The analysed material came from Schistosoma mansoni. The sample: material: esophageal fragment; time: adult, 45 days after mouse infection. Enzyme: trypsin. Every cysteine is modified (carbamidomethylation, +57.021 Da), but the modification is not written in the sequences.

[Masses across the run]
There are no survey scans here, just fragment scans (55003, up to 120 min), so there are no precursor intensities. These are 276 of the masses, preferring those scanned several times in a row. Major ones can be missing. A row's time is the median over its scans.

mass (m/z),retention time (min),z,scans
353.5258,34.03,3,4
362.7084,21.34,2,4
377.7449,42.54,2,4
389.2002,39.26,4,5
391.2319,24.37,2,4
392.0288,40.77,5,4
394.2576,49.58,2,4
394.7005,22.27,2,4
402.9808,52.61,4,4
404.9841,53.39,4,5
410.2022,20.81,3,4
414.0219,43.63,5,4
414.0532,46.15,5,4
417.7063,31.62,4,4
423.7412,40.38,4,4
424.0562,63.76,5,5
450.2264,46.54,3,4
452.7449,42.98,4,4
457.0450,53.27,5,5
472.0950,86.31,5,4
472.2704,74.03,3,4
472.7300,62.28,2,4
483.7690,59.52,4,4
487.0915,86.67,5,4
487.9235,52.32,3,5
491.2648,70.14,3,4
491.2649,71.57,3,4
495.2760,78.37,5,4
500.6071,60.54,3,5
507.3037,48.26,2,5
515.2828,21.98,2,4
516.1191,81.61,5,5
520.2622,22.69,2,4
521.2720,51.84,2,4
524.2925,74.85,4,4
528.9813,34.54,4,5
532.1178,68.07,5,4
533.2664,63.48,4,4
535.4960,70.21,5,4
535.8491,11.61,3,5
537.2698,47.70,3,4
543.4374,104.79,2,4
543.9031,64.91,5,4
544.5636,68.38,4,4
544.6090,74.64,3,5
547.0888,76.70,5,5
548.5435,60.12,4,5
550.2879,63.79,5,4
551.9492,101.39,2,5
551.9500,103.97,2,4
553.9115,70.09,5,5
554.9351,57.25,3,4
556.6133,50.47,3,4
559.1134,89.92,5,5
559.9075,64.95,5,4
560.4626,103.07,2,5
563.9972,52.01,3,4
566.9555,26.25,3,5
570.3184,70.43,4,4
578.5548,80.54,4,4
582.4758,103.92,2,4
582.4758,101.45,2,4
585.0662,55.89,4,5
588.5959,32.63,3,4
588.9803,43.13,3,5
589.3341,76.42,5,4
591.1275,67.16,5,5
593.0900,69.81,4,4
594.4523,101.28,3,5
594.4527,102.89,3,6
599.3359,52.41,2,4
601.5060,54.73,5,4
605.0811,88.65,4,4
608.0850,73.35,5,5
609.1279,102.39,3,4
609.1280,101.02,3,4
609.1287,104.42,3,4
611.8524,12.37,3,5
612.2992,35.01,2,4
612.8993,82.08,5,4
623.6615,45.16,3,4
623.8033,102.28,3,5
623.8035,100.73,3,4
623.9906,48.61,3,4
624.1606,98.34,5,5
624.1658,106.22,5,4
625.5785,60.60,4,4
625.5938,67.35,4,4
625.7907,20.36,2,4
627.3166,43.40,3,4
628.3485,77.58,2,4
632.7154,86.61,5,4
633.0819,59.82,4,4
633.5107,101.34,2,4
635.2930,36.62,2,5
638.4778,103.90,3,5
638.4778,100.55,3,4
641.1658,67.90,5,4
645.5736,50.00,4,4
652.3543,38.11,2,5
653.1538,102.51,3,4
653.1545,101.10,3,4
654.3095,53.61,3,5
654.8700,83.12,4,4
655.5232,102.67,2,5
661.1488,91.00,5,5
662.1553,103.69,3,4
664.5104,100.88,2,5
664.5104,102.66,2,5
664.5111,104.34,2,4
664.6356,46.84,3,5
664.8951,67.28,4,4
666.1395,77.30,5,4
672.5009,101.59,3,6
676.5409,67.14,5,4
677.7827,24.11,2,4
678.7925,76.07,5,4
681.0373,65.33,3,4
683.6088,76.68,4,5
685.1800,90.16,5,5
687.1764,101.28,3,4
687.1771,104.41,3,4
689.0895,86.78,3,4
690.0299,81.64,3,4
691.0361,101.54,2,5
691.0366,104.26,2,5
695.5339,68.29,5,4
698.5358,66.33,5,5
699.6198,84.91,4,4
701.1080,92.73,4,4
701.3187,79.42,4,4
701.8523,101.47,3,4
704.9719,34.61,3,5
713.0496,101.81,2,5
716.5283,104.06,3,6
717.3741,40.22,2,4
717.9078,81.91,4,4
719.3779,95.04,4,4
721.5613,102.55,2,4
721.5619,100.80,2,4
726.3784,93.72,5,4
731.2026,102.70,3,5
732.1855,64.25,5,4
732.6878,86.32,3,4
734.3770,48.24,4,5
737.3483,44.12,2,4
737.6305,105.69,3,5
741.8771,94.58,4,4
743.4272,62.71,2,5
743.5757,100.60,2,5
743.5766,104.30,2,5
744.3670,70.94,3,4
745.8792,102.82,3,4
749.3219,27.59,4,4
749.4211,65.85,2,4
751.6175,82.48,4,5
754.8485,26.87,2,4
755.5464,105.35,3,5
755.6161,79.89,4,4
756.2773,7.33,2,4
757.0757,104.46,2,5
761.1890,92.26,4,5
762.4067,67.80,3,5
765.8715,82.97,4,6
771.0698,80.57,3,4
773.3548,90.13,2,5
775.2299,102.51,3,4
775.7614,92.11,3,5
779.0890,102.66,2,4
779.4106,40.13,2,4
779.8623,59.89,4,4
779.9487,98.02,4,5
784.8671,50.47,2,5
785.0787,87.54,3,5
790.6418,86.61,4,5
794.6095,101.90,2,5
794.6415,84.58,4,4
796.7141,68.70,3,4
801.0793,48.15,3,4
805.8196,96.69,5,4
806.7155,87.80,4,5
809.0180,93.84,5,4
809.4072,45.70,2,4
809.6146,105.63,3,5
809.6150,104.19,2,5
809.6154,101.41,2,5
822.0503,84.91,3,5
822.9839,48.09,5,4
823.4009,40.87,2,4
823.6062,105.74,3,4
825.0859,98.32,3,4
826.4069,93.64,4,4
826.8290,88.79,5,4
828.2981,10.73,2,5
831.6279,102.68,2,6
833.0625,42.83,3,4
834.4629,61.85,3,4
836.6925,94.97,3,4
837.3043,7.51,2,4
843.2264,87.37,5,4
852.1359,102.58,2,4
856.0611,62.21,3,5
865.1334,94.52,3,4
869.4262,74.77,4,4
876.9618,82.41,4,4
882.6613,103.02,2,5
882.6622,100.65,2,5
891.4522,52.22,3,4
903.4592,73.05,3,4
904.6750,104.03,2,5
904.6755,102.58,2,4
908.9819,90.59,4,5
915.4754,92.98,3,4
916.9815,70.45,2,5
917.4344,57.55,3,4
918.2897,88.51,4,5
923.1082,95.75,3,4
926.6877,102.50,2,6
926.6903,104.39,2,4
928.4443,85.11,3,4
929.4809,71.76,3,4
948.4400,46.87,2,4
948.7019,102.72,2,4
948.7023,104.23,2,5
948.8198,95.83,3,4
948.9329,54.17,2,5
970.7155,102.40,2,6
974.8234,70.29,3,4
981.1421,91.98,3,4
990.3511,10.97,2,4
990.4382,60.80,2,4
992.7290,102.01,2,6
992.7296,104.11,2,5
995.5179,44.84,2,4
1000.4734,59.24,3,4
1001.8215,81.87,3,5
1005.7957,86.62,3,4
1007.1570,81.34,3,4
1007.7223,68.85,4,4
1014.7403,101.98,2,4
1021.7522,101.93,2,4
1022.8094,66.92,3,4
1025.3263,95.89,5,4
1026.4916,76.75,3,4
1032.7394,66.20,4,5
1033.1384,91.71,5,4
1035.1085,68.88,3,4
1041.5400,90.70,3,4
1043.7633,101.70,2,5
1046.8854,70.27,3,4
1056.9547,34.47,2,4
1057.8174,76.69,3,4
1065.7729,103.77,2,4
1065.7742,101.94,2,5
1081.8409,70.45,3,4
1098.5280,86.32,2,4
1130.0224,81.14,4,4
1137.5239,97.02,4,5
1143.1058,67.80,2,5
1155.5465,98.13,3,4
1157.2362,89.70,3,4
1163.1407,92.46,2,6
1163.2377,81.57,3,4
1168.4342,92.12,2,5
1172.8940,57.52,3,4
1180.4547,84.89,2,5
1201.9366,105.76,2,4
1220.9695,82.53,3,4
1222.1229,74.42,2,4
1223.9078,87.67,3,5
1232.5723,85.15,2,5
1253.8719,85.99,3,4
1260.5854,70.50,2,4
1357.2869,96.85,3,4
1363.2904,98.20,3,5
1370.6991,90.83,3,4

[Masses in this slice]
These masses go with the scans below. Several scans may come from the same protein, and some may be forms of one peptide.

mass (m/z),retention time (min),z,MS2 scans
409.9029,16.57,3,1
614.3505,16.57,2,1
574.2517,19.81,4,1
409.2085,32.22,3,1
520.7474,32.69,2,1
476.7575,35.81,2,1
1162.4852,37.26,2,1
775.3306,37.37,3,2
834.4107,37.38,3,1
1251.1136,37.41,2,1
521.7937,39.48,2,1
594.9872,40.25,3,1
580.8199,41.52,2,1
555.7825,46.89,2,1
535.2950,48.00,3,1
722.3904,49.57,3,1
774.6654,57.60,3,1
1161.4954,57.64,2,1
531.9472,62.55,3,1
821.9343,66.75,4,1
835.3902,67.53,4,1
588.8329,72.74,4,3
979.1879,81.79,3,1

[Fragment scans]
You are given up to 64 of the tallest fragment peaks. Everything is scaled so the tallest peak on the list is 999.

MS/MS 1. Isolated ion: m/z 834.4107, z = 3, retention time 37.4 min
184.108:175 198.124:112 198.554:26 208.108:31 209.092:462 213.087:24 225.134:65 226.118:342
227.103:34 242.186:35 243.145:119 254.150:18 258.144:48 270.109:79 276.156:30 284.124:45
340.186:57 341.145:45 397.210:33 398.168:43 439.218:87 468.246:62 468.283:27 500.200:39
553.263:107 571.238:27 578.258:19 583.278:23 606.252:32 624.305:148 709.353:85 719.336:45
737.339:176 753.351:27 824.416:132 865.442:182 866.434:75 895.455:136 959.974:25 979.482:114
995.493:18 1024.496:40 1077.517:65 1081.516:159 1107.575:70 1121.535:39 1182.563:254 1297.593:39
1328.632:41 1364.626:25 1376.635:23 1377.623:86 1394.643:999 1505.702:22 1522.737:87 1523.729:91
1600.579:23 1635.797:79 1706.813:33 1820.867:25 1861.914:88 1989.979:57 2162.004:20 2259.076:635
Fragment matches: 276.156 (y2), 439.218 (y3), 553.263 (y4), 624.305 (y5), 824.416 (y7), 895.455 (y8), 1024.496 (y9), 1081.516 (y10), 1182.563 (y11), 1297.593 (y12), 1394.643 (y13), 1522.737 (y14), 1861.914 (y17), 959.974 (y18 2+), 1989.979 (y19), 995.493 (y19 2+), 2259.076 (y22), 243.145 (b2), 583.278 (b6), 979.482 (b10), 1107.575 (b11), 258.144 (y2-H2O), 1376.635 (y13-H2O), 1377.623 (y13-NH3), 1505.702 (y14-NH3), 1121.535 (y22-NH3 2+), 225.134 (b2-H2O), 226.118 (b2-NH3), 209.092 (internal PE-H2O), 213.087 (internal PD), 227.103 (internal PE), 242.186 (internal LK), 270.109 (internal PGD), 284.124 (internal GPE), 340.186 (internal PEL), 341.145 (internal PGDA), 397.210 (internal GPEL), 398.168 (internal PGDAG), 468.283 (internal PELK), 500.200 (internal PDTGE), 571.238 (internal PDTGEA), 1523.729 (y14 M+1)
Interpretation: NKPGDAGPELKPDTGEASIANYEK
How sure: 0.99
Source protein: Succinate dehydrogenase [ubiquinone] flavoprotein subunit, mitochondrial (G4LY63)

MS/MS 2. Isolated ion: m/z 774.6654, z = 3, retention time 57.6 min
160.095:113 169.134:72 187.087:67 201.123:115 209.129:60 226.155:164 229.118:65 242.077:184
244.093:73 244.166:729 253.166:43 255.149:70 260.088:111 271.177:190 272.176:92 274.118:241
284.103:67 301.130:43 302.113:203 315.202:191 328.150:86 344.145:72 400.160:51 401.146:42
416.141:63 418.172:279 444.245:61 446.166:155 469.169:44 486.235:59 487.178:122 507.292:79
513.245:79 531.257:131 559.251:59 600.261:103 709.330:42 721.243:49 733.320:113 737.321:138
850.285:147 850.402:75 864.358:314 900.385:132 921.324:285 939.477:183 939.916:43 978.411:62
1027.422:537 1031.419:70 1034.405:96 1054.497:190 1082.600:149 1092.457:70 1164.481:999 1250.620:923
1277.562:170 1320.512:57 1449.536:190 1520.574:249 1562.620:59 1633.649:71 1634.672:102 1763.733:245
Fragment matches: 244.166 (y2), 315.202 (y3), 444.245 (y4), 733.320 (y6), 864.358 (y7), 1027.422 (y8), 1164.481 (y9), 1277.562 (y10), 1763.733 (y15), 260.088 (b3), 446.166 (b4), 559.251 (b5), 226.155 (y2-H2O), 242.077 (b3-H2O), 418.172 (a4), 531.257 (a5), 416.141 (internal GDQD)
Interpretation: GSDWLGDQDAIHYMCEEAPK
How sure: 0.99
Source protein: Succinate dehydrogenase [ubiquinone] flavoprotein subunit, mitochondrial (G4LY63)

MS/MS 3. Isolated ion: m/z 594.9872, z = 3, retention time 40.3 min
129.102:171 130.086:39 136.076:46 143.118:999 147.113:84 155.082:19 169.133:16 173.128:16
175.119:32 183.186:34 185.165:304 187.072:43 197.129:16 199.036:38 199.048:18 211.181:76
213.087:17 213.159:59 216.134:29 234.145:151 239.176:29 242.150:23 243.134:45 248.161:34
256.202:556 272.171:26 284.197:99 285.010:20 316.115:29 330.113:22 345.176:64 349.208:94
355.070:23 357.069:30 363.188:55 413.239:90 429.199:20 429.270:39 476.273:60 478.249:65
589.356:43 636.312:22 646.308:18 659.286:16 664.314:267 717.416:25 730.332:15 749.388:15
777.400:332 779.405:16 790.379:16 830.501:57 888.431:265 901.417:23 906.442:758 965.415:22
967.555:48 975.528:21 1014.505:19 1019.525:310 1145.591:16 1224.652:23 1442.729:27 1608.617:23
Fragment matches: 147.113 (y1), 234.145 (y2), 363.188 (y3), 476.273 (y4), 589.356 (y5), 717.416 (y6), 830.501 (y7), 967.555 (y8), 1224.652 (y10), 1442.729 (y12), 213.159 (b2), 129.102 (y1-H2O), 130.086 (y1-NH3), 216.134 (y2-H2O), 345.176 (y3-H2O), 185.165 (a2)
Interpretation: VIQAM[Oxidation]EQHLQILESK
How sure: 0.99
Source protein: Putative phosphatidylinositol-binding clathrin assembly protein (A0A3Q0KRJ1)

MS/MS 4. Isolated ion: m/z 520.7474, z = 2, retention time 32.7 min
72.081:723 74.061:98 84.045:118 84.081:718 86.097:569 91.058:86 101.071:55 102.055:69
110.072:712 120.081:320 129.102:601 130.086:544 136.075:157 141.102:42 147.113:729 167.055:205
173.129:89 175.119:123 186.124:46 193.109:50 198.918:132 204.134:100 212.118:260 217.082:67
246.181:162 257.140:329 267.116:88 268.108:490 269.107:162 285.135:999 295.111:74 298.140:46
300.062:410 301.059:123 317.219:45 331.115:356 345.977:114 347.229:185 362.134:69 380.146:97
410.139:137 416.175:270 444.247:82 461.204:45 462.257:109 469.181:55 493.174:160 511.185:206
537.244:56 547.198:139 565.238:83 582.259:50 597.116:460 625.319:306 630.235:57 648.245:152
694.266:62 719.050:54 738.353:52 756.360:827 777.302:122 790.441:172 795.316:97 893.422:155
Fragment matches: 147.113 (y1), 246.181 (y2), 347.229 (y3), 462.257 (y4), 625.319 (y5), 756.360 (y6), 893.422 (y7), 285.135 (b2), 416.175 (b3), 694.266 (b5), 795.316 (b6), 129.102 (y1-H2O), 130.086 (y1-NH3), 444.247 (y4-H2O), 738.353 (y6-H2O), 777.302 (b6-H2O), 257.140 (a2), 217.082 (internal DT), 267.116 (internal MY-CO), 269.107 (internal HM), 295.111 (internal MY), 362.134 (internal YDT-H2O), 380.146 (internal YDT), 410.139 (internal MYD), 511.185 (internal MYDT), 547.198 (internal HMYD), 72.081 (Imm-V), 74.061 (Imm-T), 84.081 (Imm-K-NH3), 110.072 (Imm-H), 120.081 (Imm-F), 136.075 (Imm-Y)
Interpretation: FHMYDTVK
How sure: 0.99
Source protein: Succinate dehydrogenase [ubiquinone] flavoprotein subunit, mitochondrial (G4LY63)

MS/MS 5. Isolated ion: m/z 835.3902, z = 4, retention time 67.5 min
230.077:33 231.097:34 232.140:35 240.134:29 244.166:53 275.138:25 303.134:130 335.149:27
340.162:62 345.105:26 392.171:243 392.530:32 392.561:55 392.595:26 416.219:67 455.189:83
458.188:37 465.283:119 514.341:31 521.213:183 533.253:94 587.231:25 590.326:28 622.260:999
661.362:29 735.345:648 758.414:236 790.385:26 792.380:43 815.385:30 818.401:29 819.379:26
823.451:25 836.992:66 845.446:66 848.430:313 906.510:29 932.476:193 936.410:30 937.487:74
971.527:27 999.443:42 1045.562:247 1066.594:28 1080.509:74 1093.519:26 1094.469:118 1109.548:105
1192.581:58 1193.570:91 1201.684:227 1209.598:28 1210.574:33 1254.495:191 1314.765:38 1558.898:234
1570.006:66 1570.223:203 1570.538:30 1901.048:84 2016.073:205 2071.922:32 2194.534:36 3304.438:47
Fragment matches: 335.149 (y2), 392.171 (y3), 521.213 (y4), 622.260 (y5), 735.345 (y6), 848.430 (y7), 340.162 (internal PNQ), 455.189 (internal PNQD)
Interpretation: AGLPNQDMEFVQFHPTGIYGAGCLITEGCR
How sure: 0.60
Source protein: Succinate dehydrogenase [ubiquinone] flavoprotein subunit, mitochondrial (G4LY63), if the peptide is right

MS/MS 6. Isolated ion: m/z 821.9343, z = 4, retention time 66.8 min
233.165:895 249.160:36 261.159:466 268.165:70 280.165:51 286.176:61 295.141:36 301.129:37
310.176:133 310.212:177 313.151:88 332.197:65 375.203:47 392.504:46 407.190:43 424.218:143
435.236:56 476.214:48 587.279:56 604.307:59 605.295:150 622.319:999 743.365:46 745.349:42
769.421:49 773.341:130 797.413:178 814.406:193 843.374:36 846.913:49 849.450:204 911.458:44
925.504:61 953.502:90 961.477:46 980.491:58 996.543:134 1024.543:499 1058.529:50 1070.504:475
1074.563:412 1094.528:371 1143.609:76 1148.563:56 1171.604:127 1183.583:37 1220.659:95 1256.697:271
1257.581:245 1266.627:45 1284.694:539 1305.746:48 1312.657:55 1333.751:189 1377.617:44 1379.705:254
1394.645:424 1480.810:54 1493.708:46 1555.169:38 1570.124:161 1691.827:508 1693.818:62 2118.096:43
Fragment matches: 310.176 (y2), 424.218 (y3), 622.319 (y5), 849.450 (y8), 980.491 (y9), 1094.528 (y10), 1257.581 (y11), 1394.645 (y12), 1493.708 (y13), 1691.827 (y15), 261.159 (b2), 332.197 (b3), 1074.563 (b10), 1171.604 (b11), 1284.694 (b12), 1480.810 (b14), 407.190 (y3-NH3), 604.307 (y5-H2O), 605.295 (y5-NH3), 1377.617 (y12-NH3), 233.165 (a2), 1143.609 (a11), 1256.697 (a12), 268.165 (internal GIP), 295.141 (internal PTN-H2O), 301.129 (internal HY), 310.212 (internal IPV), 313.151 (internal PTN), 375.203 (internal FAGV), 435.236 (internal PTVH), 476.214 (internal PTNY)
Interpretation: IFAGVDVTRDPIPVLPTVHYNMGGIPTNYK
How sure: 0.99
Source protein: Succinate dehydrogenase [ubiquinone] flavoprotein subunit, mitochondrial (G4LY63)

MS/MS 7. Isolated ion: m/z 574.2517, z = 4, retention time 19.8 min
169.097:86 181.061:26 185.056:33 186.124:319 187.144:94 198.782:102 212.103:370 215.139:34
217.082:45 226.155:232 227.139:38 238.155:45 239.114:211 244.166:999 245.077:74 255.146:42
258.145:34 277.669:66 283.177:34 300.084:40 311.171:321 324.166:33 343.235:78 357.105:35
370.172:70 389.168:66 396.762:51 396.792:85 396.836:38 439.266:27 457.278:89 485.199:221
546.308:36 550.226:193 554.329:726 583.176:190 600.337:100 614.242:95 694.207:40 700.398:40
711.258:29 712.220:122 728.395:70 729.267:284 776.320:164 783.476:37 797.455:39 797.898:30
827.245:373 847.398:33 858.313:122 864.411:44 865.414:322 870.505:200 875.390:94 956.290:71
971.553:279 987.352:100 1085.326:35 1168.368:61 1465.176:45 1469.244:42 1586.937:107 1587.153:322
Fragment matches: 244.166 (y2), 343.235 (y3), 457.278 (y4), 554.329 (y5), 277.669 (y5 2+), 783.476 (y7), 870.505 (y8), 971.553 (y9), 186.124 (b2), 583.176 (b5), 712.220 (b6), 827.245 (b7), 956.290 (b8), 1085.326 (b9), 226.155 (y2-H2O), 227.139 (y2-NH3), 439.266 (y4-H2O), 847.398 (y15-H2O 2+), 169.097 (b2-NH3), 255.146 (b3-H3PO4), 370.172 (b4-H3PO4), 485.199 (b5-H3PO4), 614.242 (b6-H3PO4), 694.207 (b6-H2O), 729.267 (b7-H3PO4), 858.313 (b8-H3PO4), 987.352 (b9-H3PO4), 1168.368 (b10-H2O), 212.103 (internal PN), 217.082 (internal DE-CO), 239.114 (internal TH), 245.077 (internal DE), 311.171 (internal PNV)
Interpretation: KGS[Phospho]DDEDEETHTSTKPNVPK
How sure: 0.98
Source protein: Putative phosphatidylinositol-binding clathrin assembly protein (A0A3Q0KRJ1)

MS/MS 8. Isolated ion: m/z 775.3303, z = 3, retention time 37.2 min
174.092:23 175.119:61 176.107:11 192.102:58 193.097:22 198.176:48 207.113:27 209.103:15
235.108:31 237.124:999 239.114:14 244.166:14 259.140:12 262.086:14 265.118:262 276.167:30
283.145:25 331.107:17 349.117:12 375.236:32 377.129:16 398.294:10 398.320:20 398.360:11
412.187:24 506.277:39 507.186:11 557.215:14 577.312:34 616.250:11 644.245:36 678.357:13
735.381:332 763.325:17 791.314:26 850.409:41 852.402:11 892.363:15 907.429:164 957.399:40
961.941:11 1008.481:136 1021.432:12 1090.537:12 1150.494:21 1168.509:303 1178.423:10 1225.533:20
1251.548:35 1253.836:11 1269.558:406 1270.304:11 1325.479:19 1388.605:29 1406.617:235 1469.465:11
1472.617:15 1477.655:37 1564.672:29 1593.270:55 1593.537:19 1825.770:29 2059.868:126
Fragment matches: 175.119 (y1), 276.167 (y2), 375.236 (y3), 506.277 (y4), 577.312 (y5), 678.357 (y6), 735.381 (y7), 850.409 (y8), 907.429 (y9), 1008.481 (y10), 1168.509 (y11), 1269.558 (y12), 1406.617 (y13), 1477.655 (y14), 1564.672 (y15), 1825.770 (y17), 2059.868 (y19), 265.118 (b2), 412.187 (b3), 259.140 (y2-NH3), 1150.494 (y11-H2O), 1251.548 (y12-H2O), 1388.605 (y13-H2O), 1021.432 (y19-H2O 2+), 237.124 (a2), 207.113 (internal FS-CO), 209.103 (internal AH), 235.108 (internal FS), 239.114 (internal HT), 262.086 (internal CT), 331.107 (internal SCT-H2O), 349.117 (internal SCT)
Interpretation: TYFSCTSAHTCTGDGTAMVTR
How sure: 0.99
Source protein: Succinate dehydrogenase [ubiquinone] flavoprotein subunit, mitochondrial (G4LY63)

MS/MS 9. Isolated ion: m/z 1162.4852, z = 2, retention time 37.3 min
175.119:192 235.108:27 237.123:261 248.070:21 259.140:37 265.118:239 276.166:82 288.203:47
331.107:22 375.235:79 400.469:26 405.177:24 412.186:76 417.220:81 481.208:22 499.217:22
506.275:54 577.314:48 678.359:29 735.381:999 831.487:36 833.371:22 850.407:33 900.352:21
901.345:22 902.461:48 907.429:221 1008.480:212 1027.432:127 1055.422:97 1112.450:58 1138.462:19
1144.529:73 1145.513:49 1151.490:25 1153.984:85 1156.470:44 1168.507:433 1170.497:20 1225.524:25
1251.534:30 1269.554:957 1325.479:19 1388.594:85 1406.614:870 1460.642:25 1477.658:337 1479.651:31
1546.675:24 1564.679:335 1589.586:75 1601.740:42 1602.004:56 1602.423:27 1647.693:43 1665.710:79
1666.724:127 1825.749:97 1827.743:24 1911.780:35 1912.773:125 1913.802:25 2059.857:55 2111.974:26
Same neutral mass as scan 8, in a different charge state and at about the same time. Shared peaks include scan 8's y10, y11, y12, y13, y14, y15, y17 and y19.
Fragment matches: 175.119 (y1), 276.166 (y2), 375.235 (y3), 506.275 (y4), 577.314 (y5), 678.359 (y6), 735.381 (y7), 850.407 (y8), 907.429 (y9), 1008.480 (y10), 1168.507 (y11), 1269.554 (y12), 1406.614 (y13), 1477.658 (y14), 1564.679 (y15), 833.371 (y16 2+), 1825.749 (y17), 2059.857 (y19), 265.118 (b2), 412.186 (b3), 499.217 (b4), 1055.422 (b9), 1156.470 (b10), 1589.586 (b14), 259.140 (y2-NH3), 1151.490 (y11-NH3), 1251.534 (y12-H2O), 1388.594 (y13-H2O), 1546.675 (y15-H2O), 481.208 (b4-H2O), 900.352 (b8-H2O), 1138.462 (b10-H2O), 237.123 (a2), 1027.432 (a9), 1153.984 (p-NH3 2+), 235.108 (internal FS), 248.070 (internal SC)
Interpretation: TYFSCTSAHTCTGDGTAMVTR
How sure: 0.90
Source protein: Succinate dehydrogenase [ubiquinone] flavoprotein subunit, mitochondrial (G4LY63)

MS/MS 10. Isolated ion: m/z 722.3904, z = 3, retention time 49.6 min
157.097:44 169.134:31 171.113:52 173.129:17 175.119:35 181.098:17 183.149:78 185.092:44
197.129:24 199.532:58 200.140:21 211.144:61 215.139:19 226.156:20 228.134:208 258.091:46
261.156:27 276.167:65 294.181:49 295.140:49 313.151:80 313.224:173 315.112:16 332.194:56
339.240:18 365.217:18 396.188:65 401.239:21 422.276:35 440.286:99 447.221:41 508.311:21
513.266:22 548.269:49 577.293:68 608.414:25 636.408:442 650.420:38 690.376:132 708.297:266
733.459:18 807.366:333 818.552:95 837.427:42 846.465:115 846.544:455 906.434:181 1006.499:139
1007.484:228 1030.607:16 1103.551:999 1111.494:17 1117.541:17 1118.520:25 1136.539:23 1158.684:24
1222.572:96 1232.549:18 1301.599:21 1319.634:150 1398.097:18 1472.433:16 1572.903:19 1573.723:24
Fragment matches: 261.156 (y2), 332.194 (y3), 447.221 (y4), 548.269 (y5), 708.297 (y6), 807.366 (y7), 906.434 (y8), 1007.484 (y9), 1222.572 (y11), 1319.634 (y12), 226.156 (b2), 440.286 (b4), 636.408 (b6), 733.459 (b7), 846.544 (b8), 1158.684 (b11), 1117.541 (y10-H2O), 1118.520 (y10-NH3), 422.276 (b4-H2O), 608.414 (a6), 818.552 (a8), 157.097 (internal PS-CO), 169.134 (internal PV-CO), 183.149 (internal LP-CO), 185.092 (internal PS), 197.129 (internal PV), 211.144 (internal LP), 215.139 (internal TL), 294.181 (internal PVP), 295.140 (internal PSQ-H2O), 313.151 (internal PSQ), 508.311 (internal PTLPV), 513.266 (internal PSQTV)
Interpretation: KPTLPVPIPSQTVVCTDANK
How sure: 0.99
Source protein: Putative phosphatidylinositol-binding clathrin assembly protein (A0A3Q0KRJ1)

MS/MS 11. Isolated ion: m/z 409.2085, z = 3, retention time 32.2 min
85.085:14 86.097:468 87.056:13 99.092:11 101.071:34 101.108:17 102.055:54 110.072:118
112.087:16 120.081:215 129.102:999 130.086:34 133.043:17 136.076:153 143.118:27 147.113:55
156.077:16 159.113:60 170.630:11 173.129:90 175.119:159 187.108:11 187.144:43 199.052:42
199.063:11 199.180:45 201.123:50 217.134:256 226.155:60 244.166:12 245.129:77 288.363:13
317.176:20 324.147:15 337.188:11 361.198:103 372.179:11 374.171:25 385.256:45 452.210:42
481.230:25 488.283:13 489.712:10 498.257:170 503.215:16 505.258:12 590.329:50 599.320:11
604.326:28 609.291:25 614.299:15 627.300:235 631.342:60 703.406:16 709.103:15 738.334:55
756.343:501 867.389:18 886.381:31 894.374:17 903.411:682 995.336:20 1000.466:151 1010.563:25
Fragment matches: 175.119 (y1), 361.198 (y2), 498.257 (y3), 627.300 (y4), 756.343 (y5), 903.411 (y6), 452.210 (y6 2+), 1000.466 (y7), 226.155 (b2), 599.320 (b5), 481.230 (y3-NH3), 609.291 (y4-H2O), 738.334 (y5-H2O), 886.381 (y6-NH3), 217.134 (internal PF-CO), 245.129 (internal PF), 324.147 (internal HW), 374.171 (internal PFE), 503.215 (internal PFEE), 101.108 (Imm-K), 102.055 (Imm-E), 110.072 (Imm-H), 112.087 (Imm-R-NH3), 120.081 (Imm-F)
Interpretation: PKPFEEHWR
How sure: 0.99
Source protein: Succinate dehydrogenase [ubiquinone] flavoprotein subunit, mitochondrial (G4LY63)

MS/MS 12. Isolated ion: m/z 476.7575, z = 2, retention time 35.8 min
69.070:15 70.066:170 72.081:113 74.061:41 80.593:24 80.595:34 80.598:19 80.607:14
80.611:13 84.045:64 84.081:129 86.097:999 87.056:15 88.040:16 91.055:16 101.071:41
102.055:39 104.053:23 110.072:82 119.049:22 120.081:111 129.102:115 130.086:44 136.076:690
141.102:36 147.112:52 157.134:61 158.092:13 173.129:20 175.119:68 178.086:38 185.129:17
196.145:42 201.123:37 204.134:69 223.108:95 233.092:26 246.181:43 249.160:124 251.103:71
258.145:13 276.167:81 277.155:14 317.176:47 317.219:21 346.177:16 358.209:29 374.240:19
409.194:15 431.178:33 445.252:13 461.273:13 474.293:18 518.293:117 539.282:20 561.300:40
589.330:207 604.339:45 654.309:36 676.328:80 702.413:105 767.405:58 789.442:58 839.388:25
Fragment matches: 147.112 (y1), 204.134 (y2), 317.219 (y3), 374.240 (y4), 461.273 (y5), 518.293 (y6), 589.330 (y7), 702.413 (y8), 789.442 (y9), 251.103 (b2), 129.102 (y1-H2O), 130.086 (y1-NH3), 233.092 (b2-H2O), 346.177 (b3-H2O), 223.108 (a2), 157.134 (internal LA-CO), 173.129 (internal SL-CO), 185.129 (internal LA), 201.123 (internal SL), 258.145 (internal SGL), 84.081 (Imm-K-NH3), 86.097 (Imm-L/I), 136.076 (Imm-Y)
Interpretation: YSLAGSGLGK
How sure: 0.99
Source protein: Putative phosphatidylinositol-binding clathrin assembly protein (A0A3Q0KRJ1)

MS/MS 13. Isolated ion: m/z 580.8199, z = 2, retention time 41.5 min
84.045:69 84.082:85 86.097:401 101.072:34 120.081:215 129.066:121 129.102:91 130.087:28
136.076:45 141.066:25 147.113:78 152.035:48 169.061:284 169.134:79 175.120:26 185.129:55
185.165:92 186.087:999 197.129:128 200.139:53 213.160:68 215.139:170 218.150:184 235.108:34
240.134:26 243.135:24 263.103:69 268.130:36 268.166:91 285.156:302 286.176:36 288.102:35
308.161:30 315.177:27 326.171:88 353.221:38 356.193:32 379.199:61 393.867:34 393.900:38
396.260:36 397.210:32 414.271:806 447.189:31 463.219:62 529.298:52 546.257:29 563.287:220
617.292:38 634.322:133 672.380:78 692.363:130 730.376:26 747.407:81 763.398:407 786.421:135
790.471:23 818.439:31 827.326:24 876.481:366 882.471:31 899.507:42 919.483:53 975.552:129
Fragment matches: 147.113 (y1), 218.150 (y2), 414.271 (y4), 529.298 (y5), 692.363 (y6), 763.398 (y7), 876.481 (y8), 975.552 (y9), 186.087 (b2), 285.156 (b3), 129.102 (y1-H2O), 130.087 (y1-NH3), 200.139 (y2-H2O), 396.260 (y4-H2O), 169.061 (b2-NH3), 268.130 (b3-NH3), 169.134 (internal PV-CO), 185.129 (internal LA), 185.165 (internal VL-CO), 197.129 (internal PV), 213.160 (internal VL), 235.108 (internal AY), 268.166 (internal PVA), 447.189 (internal AYDP), 463.219 (internal LAYD), 84.045 (Imm-Q-NH3), 84.082 (Imm-K-NH3), 86.097 (Imm-L/I), 101.072 (Imm-Q), 136.076 (Imm-Y)
Interpretation: GQVLAYDPVAK
How sure: 0.99
Source protein: Succinate dehydrogenase [ubiquinone] flavoprotein subunit, mitochondrial (G4LY63)
Probably mixed in: EITALAPSTMK/2 at m/z 581.31, with 243.135 (b2), 379.199 (y3), 563.287 (y5), 634.322 (y6), 747.407 (y7), 818.439 (y8)

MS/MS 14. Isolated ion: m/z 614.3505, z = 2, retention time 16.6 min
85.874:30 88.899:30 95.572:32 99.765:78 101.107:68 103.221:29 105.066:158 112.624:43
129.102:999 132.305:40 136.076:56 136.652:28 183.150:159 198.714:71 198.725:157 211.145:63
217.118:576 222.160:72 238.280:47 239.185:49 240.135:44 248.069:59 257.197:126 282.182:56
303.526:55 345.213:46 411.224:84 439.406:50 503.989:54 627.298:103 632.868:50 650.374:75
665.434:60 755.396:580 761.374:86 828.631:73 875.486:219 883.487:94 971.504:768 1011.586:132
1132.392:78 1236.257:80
Fragment matches: 217.118 (y2), 345.213 (y3), 761.374 (y7), 971.504 (y9), 257.197 (b2), 883.487 (b8), 1011.586 (b9), 239.185 (b2-H2O), 101.107 (a1), 282.182 (internal PLA), 411.224 (internal PLAE), 627.298 (internal PLAESE)
Interpretation: KKPLAESEKPT
How sure: 0.90
Source protein: Putative phosphatidylinositol-binding clathrin assembly protein (A0A3Q0KRJ1)

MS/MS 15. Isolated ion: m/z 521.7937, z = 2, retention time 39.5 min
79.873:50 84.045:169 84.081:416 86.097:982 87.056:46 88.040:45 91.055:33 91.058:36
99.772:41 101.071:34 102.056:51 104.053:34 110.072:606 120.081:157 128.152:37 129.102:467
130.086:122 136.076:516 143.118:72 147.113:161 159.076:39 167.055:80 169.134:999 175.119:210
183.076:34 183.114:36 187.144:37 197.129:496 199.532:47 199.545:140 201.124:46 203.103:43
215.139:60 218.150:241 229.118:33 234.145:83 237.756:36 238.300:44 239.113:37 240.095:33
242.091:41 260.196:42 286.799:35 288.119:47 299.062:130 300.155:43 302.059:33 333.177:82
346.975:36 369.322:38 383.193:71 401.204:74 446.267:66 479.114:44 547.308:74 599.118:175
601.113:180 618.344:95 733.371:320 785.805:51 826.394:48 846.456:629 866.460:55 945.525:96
Fragment matches: 147.113 (y1), 218.150 (y2), 333.177 (y3), 547.308 (y5), 618.344 (y6), 733.371 (y7), 846.456 (y8), 945.525 (y9), 197.129 (b2), 129.102 (y1-H2O), 130.086 (y1-NH3), 201.124 (y2-NH3), 169.134 (a2), 187.144 (internal TL-CO), 215.139 (internal TL), 229.118 (internal ID), 288.119 (internal DAT), 300.155 (internal IDA), 401.204 (internal IDAT), 84.081 (Imm-K-NH3), 86.097 (Imm-L/I), 88.040 (Imm-D)
Interpretation: PVIDATLDAK
How sure: 0.99
Source protein: Succinate dehydrogenase [ubiquinone] flavoprotein subunit, mitochondrial (G4LY63)

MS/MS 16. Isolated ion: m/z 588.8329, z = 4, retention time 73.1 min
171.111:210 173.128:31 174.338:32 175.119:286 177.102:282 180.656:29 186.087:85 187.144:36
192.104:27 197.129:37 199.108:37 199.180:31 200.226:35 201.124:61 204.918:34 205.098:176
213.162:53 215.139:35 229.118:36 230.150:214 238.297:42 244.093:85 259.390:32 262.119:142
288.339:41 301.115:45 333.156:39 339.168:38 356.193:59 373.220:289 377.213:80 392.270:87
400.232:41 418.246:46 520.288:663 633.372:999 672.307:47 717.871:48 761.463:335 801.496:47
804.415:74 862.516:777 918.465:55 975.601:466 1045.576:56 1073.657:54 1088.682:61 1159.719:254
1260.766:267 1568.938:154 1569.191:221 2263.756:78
Fragment matches: 175.119 (y1), 373.220 (y3), 520.288 (y4), 633.372 (y5), 761.463 (y6), 862.516 (y7), 975.601 (y8), 1088.682 (y9), 1159.719 (y10), 1260.766 (y11), 333.156 (b4), 356.193 (y3-NH3), 171.111 (internal GL), 177.102 (internal GF-CO), 186.087 (internal AN), 187.144 (internal IT-CO), 197.129 (internal IT-H2O), 199.108 (internal PT), 205.098 (internal GF), 215.139 (internal IT), 230.150 (internal KT), 244.093 (internal NE), 262.119 (internal GFG), 301.115 (internal NEG)
Interpretation: AGFGLANEGFKTAIITKLFPTR
How sure: 0.99
Source protein: Succinate dehydrogenase [ubiquinone] flavoprotein subunit, mitochondrial (G4LY63)

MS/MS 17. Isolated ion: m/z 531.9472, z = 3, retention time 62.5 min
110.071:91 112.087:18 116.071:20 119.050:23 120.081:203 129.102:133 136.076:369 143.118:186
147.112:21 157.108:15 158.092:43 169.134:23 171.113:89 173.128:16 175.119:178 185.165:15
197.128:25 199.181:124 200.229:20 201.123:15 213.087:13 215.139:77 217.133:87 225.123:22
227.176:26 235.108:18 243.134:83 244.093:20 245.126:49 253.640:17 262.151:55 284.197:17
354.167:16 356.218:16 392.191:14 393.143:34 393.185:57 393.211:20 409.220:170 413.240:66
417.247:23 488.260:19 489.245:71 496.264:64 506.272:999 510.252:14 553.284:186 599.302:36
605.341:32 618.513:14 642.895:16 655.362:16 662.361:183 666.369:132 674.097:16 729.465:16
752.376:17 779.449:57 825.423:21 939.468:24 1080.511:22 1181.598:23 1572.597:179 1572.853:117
Fragment matches: 175.119 (y1), 262.151 (y2), 409.220 (y3), 506.272 (y4), 253.640 (y4 2+), 605.341 (y5), 662.361 (y6), 825.423 (y7), 939.468 (y8), 1181.598 (y10), 171.113 (b2), 284.197 (b3), 413.240 (b4), 655.362 (b6), 157.108 (y1-H2O), 158.092 (y1-NH3), 245.126 (y2-NH3), 392.191 (y3-NH3), 488.260 (y4-H2O), 489.245 (y4-NH3), 752.376 (b7-NH3), 143.118 (a2), 169.134 (internal VP-CO), 197.128 (internal VP), 215.139 (internal IE-CO), 225.123 (internal IE-H2O), 235.108 (internal FS), 243.134 (internal IE), 244.093 (internal EN), 356.218 (internal IEL), 112.087 (Imm-R-NH3), 120.081 (Imm-F), 136.076 (Imm-Y)
Interpretation: AVIELENYGVPFSR
How sure: 0.99
Source protein: Succinate dehydrogenase [ubiquinone] flavoprotein subunit, mitochondrial (G4LY63)

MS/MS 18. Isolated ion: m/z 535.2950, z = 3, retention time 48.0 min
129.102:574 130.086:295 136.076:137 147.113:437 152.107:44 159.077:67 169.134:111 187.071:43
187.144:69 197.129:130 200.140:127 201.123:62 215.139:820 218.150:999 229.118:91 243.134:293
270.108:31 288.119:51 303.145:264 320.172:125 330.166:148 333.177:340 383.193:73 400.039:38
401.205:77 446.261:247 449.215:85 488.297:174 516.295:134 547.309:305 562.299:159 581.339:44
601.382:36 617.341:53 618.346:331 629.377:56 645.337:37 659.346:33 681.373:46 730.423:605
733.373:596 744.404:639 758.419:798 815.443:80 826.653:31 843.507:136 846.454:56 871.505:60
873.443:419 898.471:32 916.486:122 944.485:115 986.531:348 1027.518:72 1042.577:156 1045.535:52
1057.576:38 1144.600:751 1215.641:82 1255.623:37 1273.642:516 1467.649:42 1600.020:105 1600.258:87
Compared with scan 15, this peptide measures about 561.29 Da heavier. Shared peaks include that scan's y1, y2, y3, y5, y6, y7 and y8. Moved by the same mass: that scan's b2 to 758.419 (b6 here).
Fragment matches: 147.113 (y1), 218.150 (y2), 333.177 (y3), 446.261 (y4), 547.309 (y5), 618.346 (y6), 733.373 (y7), 846.454 (y8), 1042.577 (y10), 681.373 (y12 2+), 243.134 (b2), 562.299 (b4), 659.346 (b5), 758.419 (b6), 871.505 (b7), 986.531 (b8), 1057.576 (b9), 129.102 (y1-H2O), 130.086 (y1-NH3), 200.140 (y2-H2O), 201.123 (y2-NH3), 215.139 (a2), 730.423 (a6), 843.507 (a7), 159.077 (internal DA-CO), 169.134 (internal PV-CO), 187.071 (internal DA), 197.129 (internal PV), 229.118 (internal ID), 270.108 (internal DAT-H2O), 288.119 (internal DAT), 320.172 (internal YR), 330.166 (internal TLD), 401.205 (internal IDAT), 449.215 (internal EYR), 516.295 (internal YRPV), 136.076 (Imm-Y)
Interpretation: LEYRPVIDATLDAK
How sure: 0.99
Source protein: Succinate dehydrogenase [ubiquinone] flavoprotein subunit, mitochondrial (G4LY63)

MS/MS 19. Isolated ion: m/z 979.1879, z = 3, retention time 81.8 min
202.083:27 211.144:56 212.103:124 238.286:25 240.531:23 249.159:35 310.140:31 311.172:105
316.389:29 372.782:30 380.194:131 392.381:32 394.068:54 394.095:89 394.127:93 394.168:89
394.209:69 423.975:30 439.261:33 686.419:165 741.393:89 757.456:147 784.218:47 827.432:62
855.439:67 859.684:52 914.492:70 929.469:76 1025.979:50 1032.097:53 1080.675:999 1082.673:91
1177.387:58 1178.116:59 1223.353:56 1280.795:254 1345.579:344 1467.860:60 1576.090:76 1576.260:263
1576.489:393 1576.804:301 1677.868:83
Fragment matches: 686.419 (y6), 757.456 (y7), 1080.675 (y10), 1280.795 (y12), 741.393 (b6), 855.439 (b7), 1345.579 (b11), 202.083 (internal SN), 211.144 (internal IP), 212.103 (internal PN), 311.172 (internal PNV)
Interpretation: HLDYLVNCSNEPNVSIPLLAGLLVER
How sure: 0.90
Source protein: Putative phosphatidylinositol-binding clathrin assembly protein (A0A3Q0KRJ1)

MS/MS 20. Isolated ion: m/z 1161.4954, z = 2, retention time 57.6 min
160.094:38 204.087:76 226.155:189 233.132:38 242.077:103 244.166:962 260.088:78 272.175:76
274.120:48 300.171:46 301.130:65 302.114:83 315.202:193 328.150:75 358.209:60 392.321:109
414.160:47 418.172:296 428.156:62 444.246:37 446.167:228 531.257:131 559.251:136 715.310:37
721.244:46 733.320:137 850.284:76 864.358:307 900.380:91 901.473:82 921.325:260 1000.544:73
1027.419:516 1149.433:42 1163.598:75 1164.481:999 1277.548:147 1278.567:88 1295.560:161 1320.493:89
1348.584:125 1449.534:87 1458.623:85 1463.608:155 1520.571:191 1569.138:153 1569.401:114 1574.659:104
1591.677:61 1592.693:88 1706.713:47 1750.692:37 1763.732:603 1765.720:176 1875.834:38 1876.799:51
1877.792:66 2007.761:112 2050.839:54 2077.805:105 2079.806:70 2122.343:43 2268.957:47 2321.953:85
The same neutral mass as scan 2, at another charge and at about the same time. Recurring here: scan 2's y3, y4, y6, y7, y8, y9, y10 and y15.
Fragment matches: 244.166 (y2), 315.202 (y3), 444.246 (y4), 733.320 (y6), 864.358 (y7), 1027.419 (y8), 1164.481 (y9), 1277.548 (y10), 1348.584 (y11), 1463.608 (y12), 1591.677 (y13), 1706.713 (y14), 1763.732 (y15), 1876.799 (y16), 260.088 (b3), 446.167 (b4), 559.251 (b5), 1295.560 (b12), 1458.623 (b13), 2007.761 (b17), 226.155 (y2-H2O), 715.310 (y6-H2O), 1574.659 (y13-NH3), 242.077 (b3-H2O), 428.156 (b4-H2O), 418.172 (a4), 531.257 (a5), 272.175 (internal WL-CO), 274.120 (internal DW-CO), 300.171 (internal WL), 301.130 (internal HY), 302.114 (internal DW), 1592.693 (y13 M+1), 1877.792 (y16 M+1)
Interpretation: GSDWLGDQDAIHYMCEEAPK
How sure: 0.99
Source protein: Succinate dehydrogenase [ubiquinone] flavoprotein subunit, mitochondrial (G4LY63)

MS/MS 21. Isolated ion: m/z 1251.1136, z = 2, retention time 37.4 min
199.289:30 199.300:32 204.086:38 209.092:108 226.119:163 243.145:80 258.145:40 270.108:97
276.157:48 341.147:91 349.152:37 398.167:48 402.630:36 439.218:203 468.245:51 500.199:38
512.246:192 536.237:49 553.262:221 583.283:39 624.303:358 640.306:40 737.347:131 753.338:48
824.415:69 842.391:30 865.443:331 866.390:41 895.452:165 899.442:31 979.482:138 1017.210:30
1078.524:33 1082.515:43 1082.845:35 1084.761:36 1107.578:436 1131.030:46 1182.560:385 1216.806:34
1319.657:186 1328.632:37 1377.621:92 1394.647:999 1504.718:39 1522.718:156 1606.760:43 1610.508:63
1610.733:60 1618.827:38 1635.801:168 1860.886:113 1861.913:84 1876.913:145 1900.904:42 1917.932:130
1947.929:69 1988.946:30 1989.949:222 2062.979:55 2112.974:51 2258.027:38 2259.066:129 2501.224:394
Same neutral mass as scan 1, in a different charge state and at about the same time. Shared peaks include that scan's y7, y8, y11, y13, y14, y17, y19 and y22.
Fragment matches: 276.157 (y2), 439.218 (y3), 553.262 (y4), 624.303 (y5), 824.415 (y7), 895.452 (y8), 1182.560 (y11), 1394.647 (y13), 1522.718 (y14), 1635.801 (y15), 1861.913 (y17), 1989.949 (y19), 2259.066 (y22), 243.145 (b2), 512.246 (b5), 583.283 (b6), 640.306 (b7), 737.347 (b8), 866.390 (b9), 979.482 (b10), 1107.578 (b11), 1319.657 (b13), 1606.760 (b16), 2062.979 (b21), 258.145 (y2-H2O), 536.237 (y4-NH3), 1377.621 (y13-NH3), 1504.718 (y14-H2O), 1900.904 (y18-H2O), 226.119 (b2-NH3), 1860.886 (b19-NH3), 2501.224 (p), 270.108 (internal PGD), 341.147 (internal PGDA), 349.152 (internal ANY), 398.167 (internal PGDAG), 500.199 (internal PDTGE)
Interpretation: NKPGDAGPELKPDTGEASIANYEK
How sure: 0.99
Source protein: Succinate dehydrogenase [ubiquinone] flavoprotein subunit, mitochondrial (G4LY63)

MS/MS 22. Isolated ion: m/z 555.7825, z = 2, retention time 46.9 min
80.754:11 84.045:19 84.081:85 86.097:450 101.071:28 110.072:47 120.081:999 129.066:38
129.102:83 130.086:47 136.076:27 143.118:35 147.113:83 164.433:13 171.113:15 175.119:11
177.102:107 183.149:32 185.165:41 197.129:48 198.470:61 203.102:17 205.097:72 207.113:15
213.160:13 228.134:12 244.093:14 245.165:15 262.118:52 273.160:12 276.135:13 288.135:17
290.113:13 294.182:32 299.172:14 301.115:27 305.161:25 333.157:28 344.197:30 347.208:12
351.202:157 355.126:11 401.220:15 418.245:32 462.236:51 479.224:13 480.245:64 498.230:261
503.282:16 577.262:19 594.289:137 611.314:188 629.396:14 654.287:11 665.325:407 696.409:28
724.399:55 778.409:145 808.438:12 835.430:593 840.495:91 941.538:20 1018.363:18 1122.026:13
Fragment matches: 147.113 (y1), 294.182 (y2), 351.202 (y3), 480.245 (y4), 594.289 (y5), 665.325 (y6), 778.409 (y7), 835.430 (y8), 129.066 (b2), 276.135 (b3), 333.157 (b4), 129.102 (y1-H2O), 130.086 (y1-NH3), 462.236 (y4-H2O), 577.262 (y5-NH3), 101.071 (a2), 305.161 (a4), 143.118 (internal GL-CO), 171.113 (internal GL), 177.102 (internal GF-CO), 205.097 (internal GF), 244.093 (internal NE), 262.118 (internal GFG), 299.172 (internal LAN), 301.115 (internal NEG), 84.045 (Imm-E-H2O), 84.081 (Imm-K-NH3), 86.097 (Imm-L/I), 120.081 (Imm-F)
Interpretation: AGFGLANEGFK
How sure: 0.99
Source protein: Succinate dehydrogenase [ubiquinone] flavoprotein subunit, mitochondrial (G4LY63)

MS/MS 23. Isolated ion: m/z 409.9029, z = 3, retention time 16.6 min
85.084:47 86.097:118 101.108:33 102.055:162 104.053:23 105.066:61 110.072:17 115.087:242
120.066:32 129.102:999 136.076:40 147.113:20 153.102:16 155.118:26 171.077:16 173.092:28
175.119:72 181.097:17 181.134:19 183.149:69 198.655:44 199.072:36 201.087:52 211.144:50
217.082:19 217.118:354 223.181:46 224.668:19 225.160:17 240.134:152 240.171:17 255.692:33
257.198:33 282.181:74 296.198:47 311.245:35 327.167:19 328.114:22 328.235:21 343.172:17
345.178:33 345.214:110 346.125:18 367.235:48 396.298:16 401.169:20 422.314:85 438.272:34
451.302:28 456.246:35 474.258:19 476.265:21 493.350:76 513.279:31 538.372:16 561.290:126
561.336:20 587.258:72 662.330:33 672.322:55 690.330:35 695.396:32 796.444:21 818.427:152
Same neutral mass as scan 14, in a different charge state and at about the same time. The peaks in common include scan 14's b2, y2 and y3.
Fragment matches: 120.066 (y1), 217.118 (y2), 345.214 (y3), 474.258 (y4), 561.290 (y5), 690.330 (y6), 257.198 (b2), 129.102 (b2 2+), 538.372 (b5), 102.055 (y1-H2O), 456.246 (y4-H2O), 672.322 (y6-H2O), 240.171 (b2-NH3), 101.108 (a1), 173.092 (internal AE-CO), 183.149 (internal PL-CO), 199.072 (internal ES-H2O), 201.087 (internal AE), 211.144 (internal PL), 217.082 (internal ES), 282.181 (internal PLA), 327.167 (internal SEK-H2O), 328.114 (internal ESE-H2O), 345.178 (internal SEK), 346.125 (internal ESE), 86.097 (Imm-L/I)
Interpretation: KKPLAESEKPT
How sure: 0.99
Source protein: Putative phosphatidylinositol-binding clathrin assembly protein (A0A3Q0KRJ1)

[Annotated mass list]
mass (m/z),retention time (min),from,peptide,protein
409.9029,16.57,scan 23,KKPLAESEKPT,Putative phosphatidylinositol-binding clathrin assembly protein (A0A3Q0KRJ1)
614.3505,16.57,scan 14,KKPLAESEKPT,Putative phosphatidylinositol-binding clathrin assembly protein (A0A3Q0KRJ1)
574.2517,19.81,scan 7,KGS[Phospho]DDEDEETHTSTKPNVPK,Putative phosphatidylinositol-binding clathrin assembly protein (A0A3Q0KRJ1)
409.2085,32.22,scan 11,PKPFEEHWR,"Succinate dehydrogenase [ubiquinone] flavoprotein subunit, mitochondrial (G4LY63)"
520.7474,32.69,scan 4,FHMYDTVK,"Succinate dehydrogenase [ubiquinone] flavoprotein subunit, mitochondrial (G4LY63)"
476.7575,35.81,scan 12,YSLAGSGLGK,Putative phosphatidylinositol-binding clathrin assembly protein (A0A3Q0KRJ1)
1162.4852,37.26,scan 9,TYFSCTSAHTCTGDGTAMVTR,"Succinate dehydrogenase [ubiquinone] flavoprotein subunit, mitochondrial (G4LY63)"
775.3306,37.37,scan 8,TYFSCTSAHTCTGDGTAMVTR,"Succinate dehydrogenase [ubiquinone] flavoprotein subunit, mitochondrial (G4LY63)"
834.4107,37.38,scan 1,NKPGDAGPELKPDTGEASIANYEK,"Succinate dehydrogenase [ubiquinone] flavoprotein subunit, mitochondrial (G4LY63)"
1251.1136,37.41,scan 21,NKPGDAGPELKPDTGEASIANYEK,"Succinate dehydrogenase [ubiquinone] flavoprotein subunit, mitochondrial (G4LY63)"
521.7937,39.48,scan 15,PVIDATLDAK,"Succinate dehydrogenase [ubiquinone] flavoprotein subunit, mitochondrial (G4LY63)"
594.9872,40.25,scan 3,VIQAM[Oxidation]EQHLQILESK,Putative phosphatidylinositol-binding clathrin assembly protein (A0A3Q0KRJ1)
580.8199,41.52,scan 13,GQVLAYDPVAK,"Succinate dehydrogenase [ubiquinone] flavoprotein subunit, mitochondrial (G4LY63)"
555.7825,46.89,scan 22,AGFGLANEGFK,"Succinate dehydrogenase [ubiquinone] flavoprotein subunit, mitochondrial (G4LY63)"
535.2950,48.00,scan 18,LEYRPVIDATLDAK,"Succinate dehydrogenase [ubiquinone] flavoprotein subunit, mitochondrial (G4LY63)"
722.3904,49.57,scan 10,KPTLPVPIPSQTVVCTDANK,Putative phosphatidylinositol-binding clathrin assembly protein (A0A3Q0KRJ1)
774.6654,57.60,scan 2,GSDWLGDQDAIHYMCEEAPK,"Succinate dehydrogenase [ubiquinone] flavoprotein subunit, mitochondrial (G4LY63)"
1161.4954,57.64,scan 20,GSDWLGDQDAIHYMCEEAPK,"Succinate dehydrogenase [ubiquinone] flavoprotein subunit, mitochondrial (G4LY63)"
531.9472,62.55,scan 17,AVIELENYGVPFSR,"Succinate dehydrogenase [ubiquinone] flavoprotein subunit, mitochondrial (G4LY63)"
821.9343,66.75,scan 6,IFAGVDVTRDPIPVLPTVHYNMGGIPTNYK,"Succinate dehydrogenase [ubiquinone] flavoprotein subunit, mitochondrial (G4LY63)"
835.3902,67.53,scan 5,AGLPNQDMEFVQFHPTGIYGAGCLITEGCR (uncertain),"Succinate dehydrogenase [ubiquinone] flavoprotein subunit, mitochondrial (G4LY63), if the peptide is right"
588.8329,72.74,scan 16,AGFGLANEGFKTAIITKLFPTR,"Succinate dehydrogenase [ubiquinone] flavoprotein subunit, mitochondrial (G4LY63)"
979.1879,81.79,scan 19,HLDYLVNCSNEPNVSIPLLAGLLVER,Putative phosphatidylinositol-binding clathrin assembly protein (A0A3Q0KRJ1)

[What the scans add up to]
- Scans 1, 2, 4, 6, 8, 9, 11, 13, 15, 16, 17, 18, 20, 21 and 22: 12 peptides of Succinate dehydrogenase [ubiquinone] flavoprotein subunit, mitochondrial (G4LY63). These scans cover residues 59-80, 104-145, 245-265, 372-412, 460-483, 601-609 and 625-638 of its 650 residues. Scan 5 may belong here too.
- Scans 3, 7, 10, 12, 14, 19 and 23: 6 peptides of Putative phosphatidylinositol-binding clathrin assembly protein (A0A3Q0KRJ1). These scans cover residues 31-40, 57-82, 291-345 and 728-738 of its 738 residues.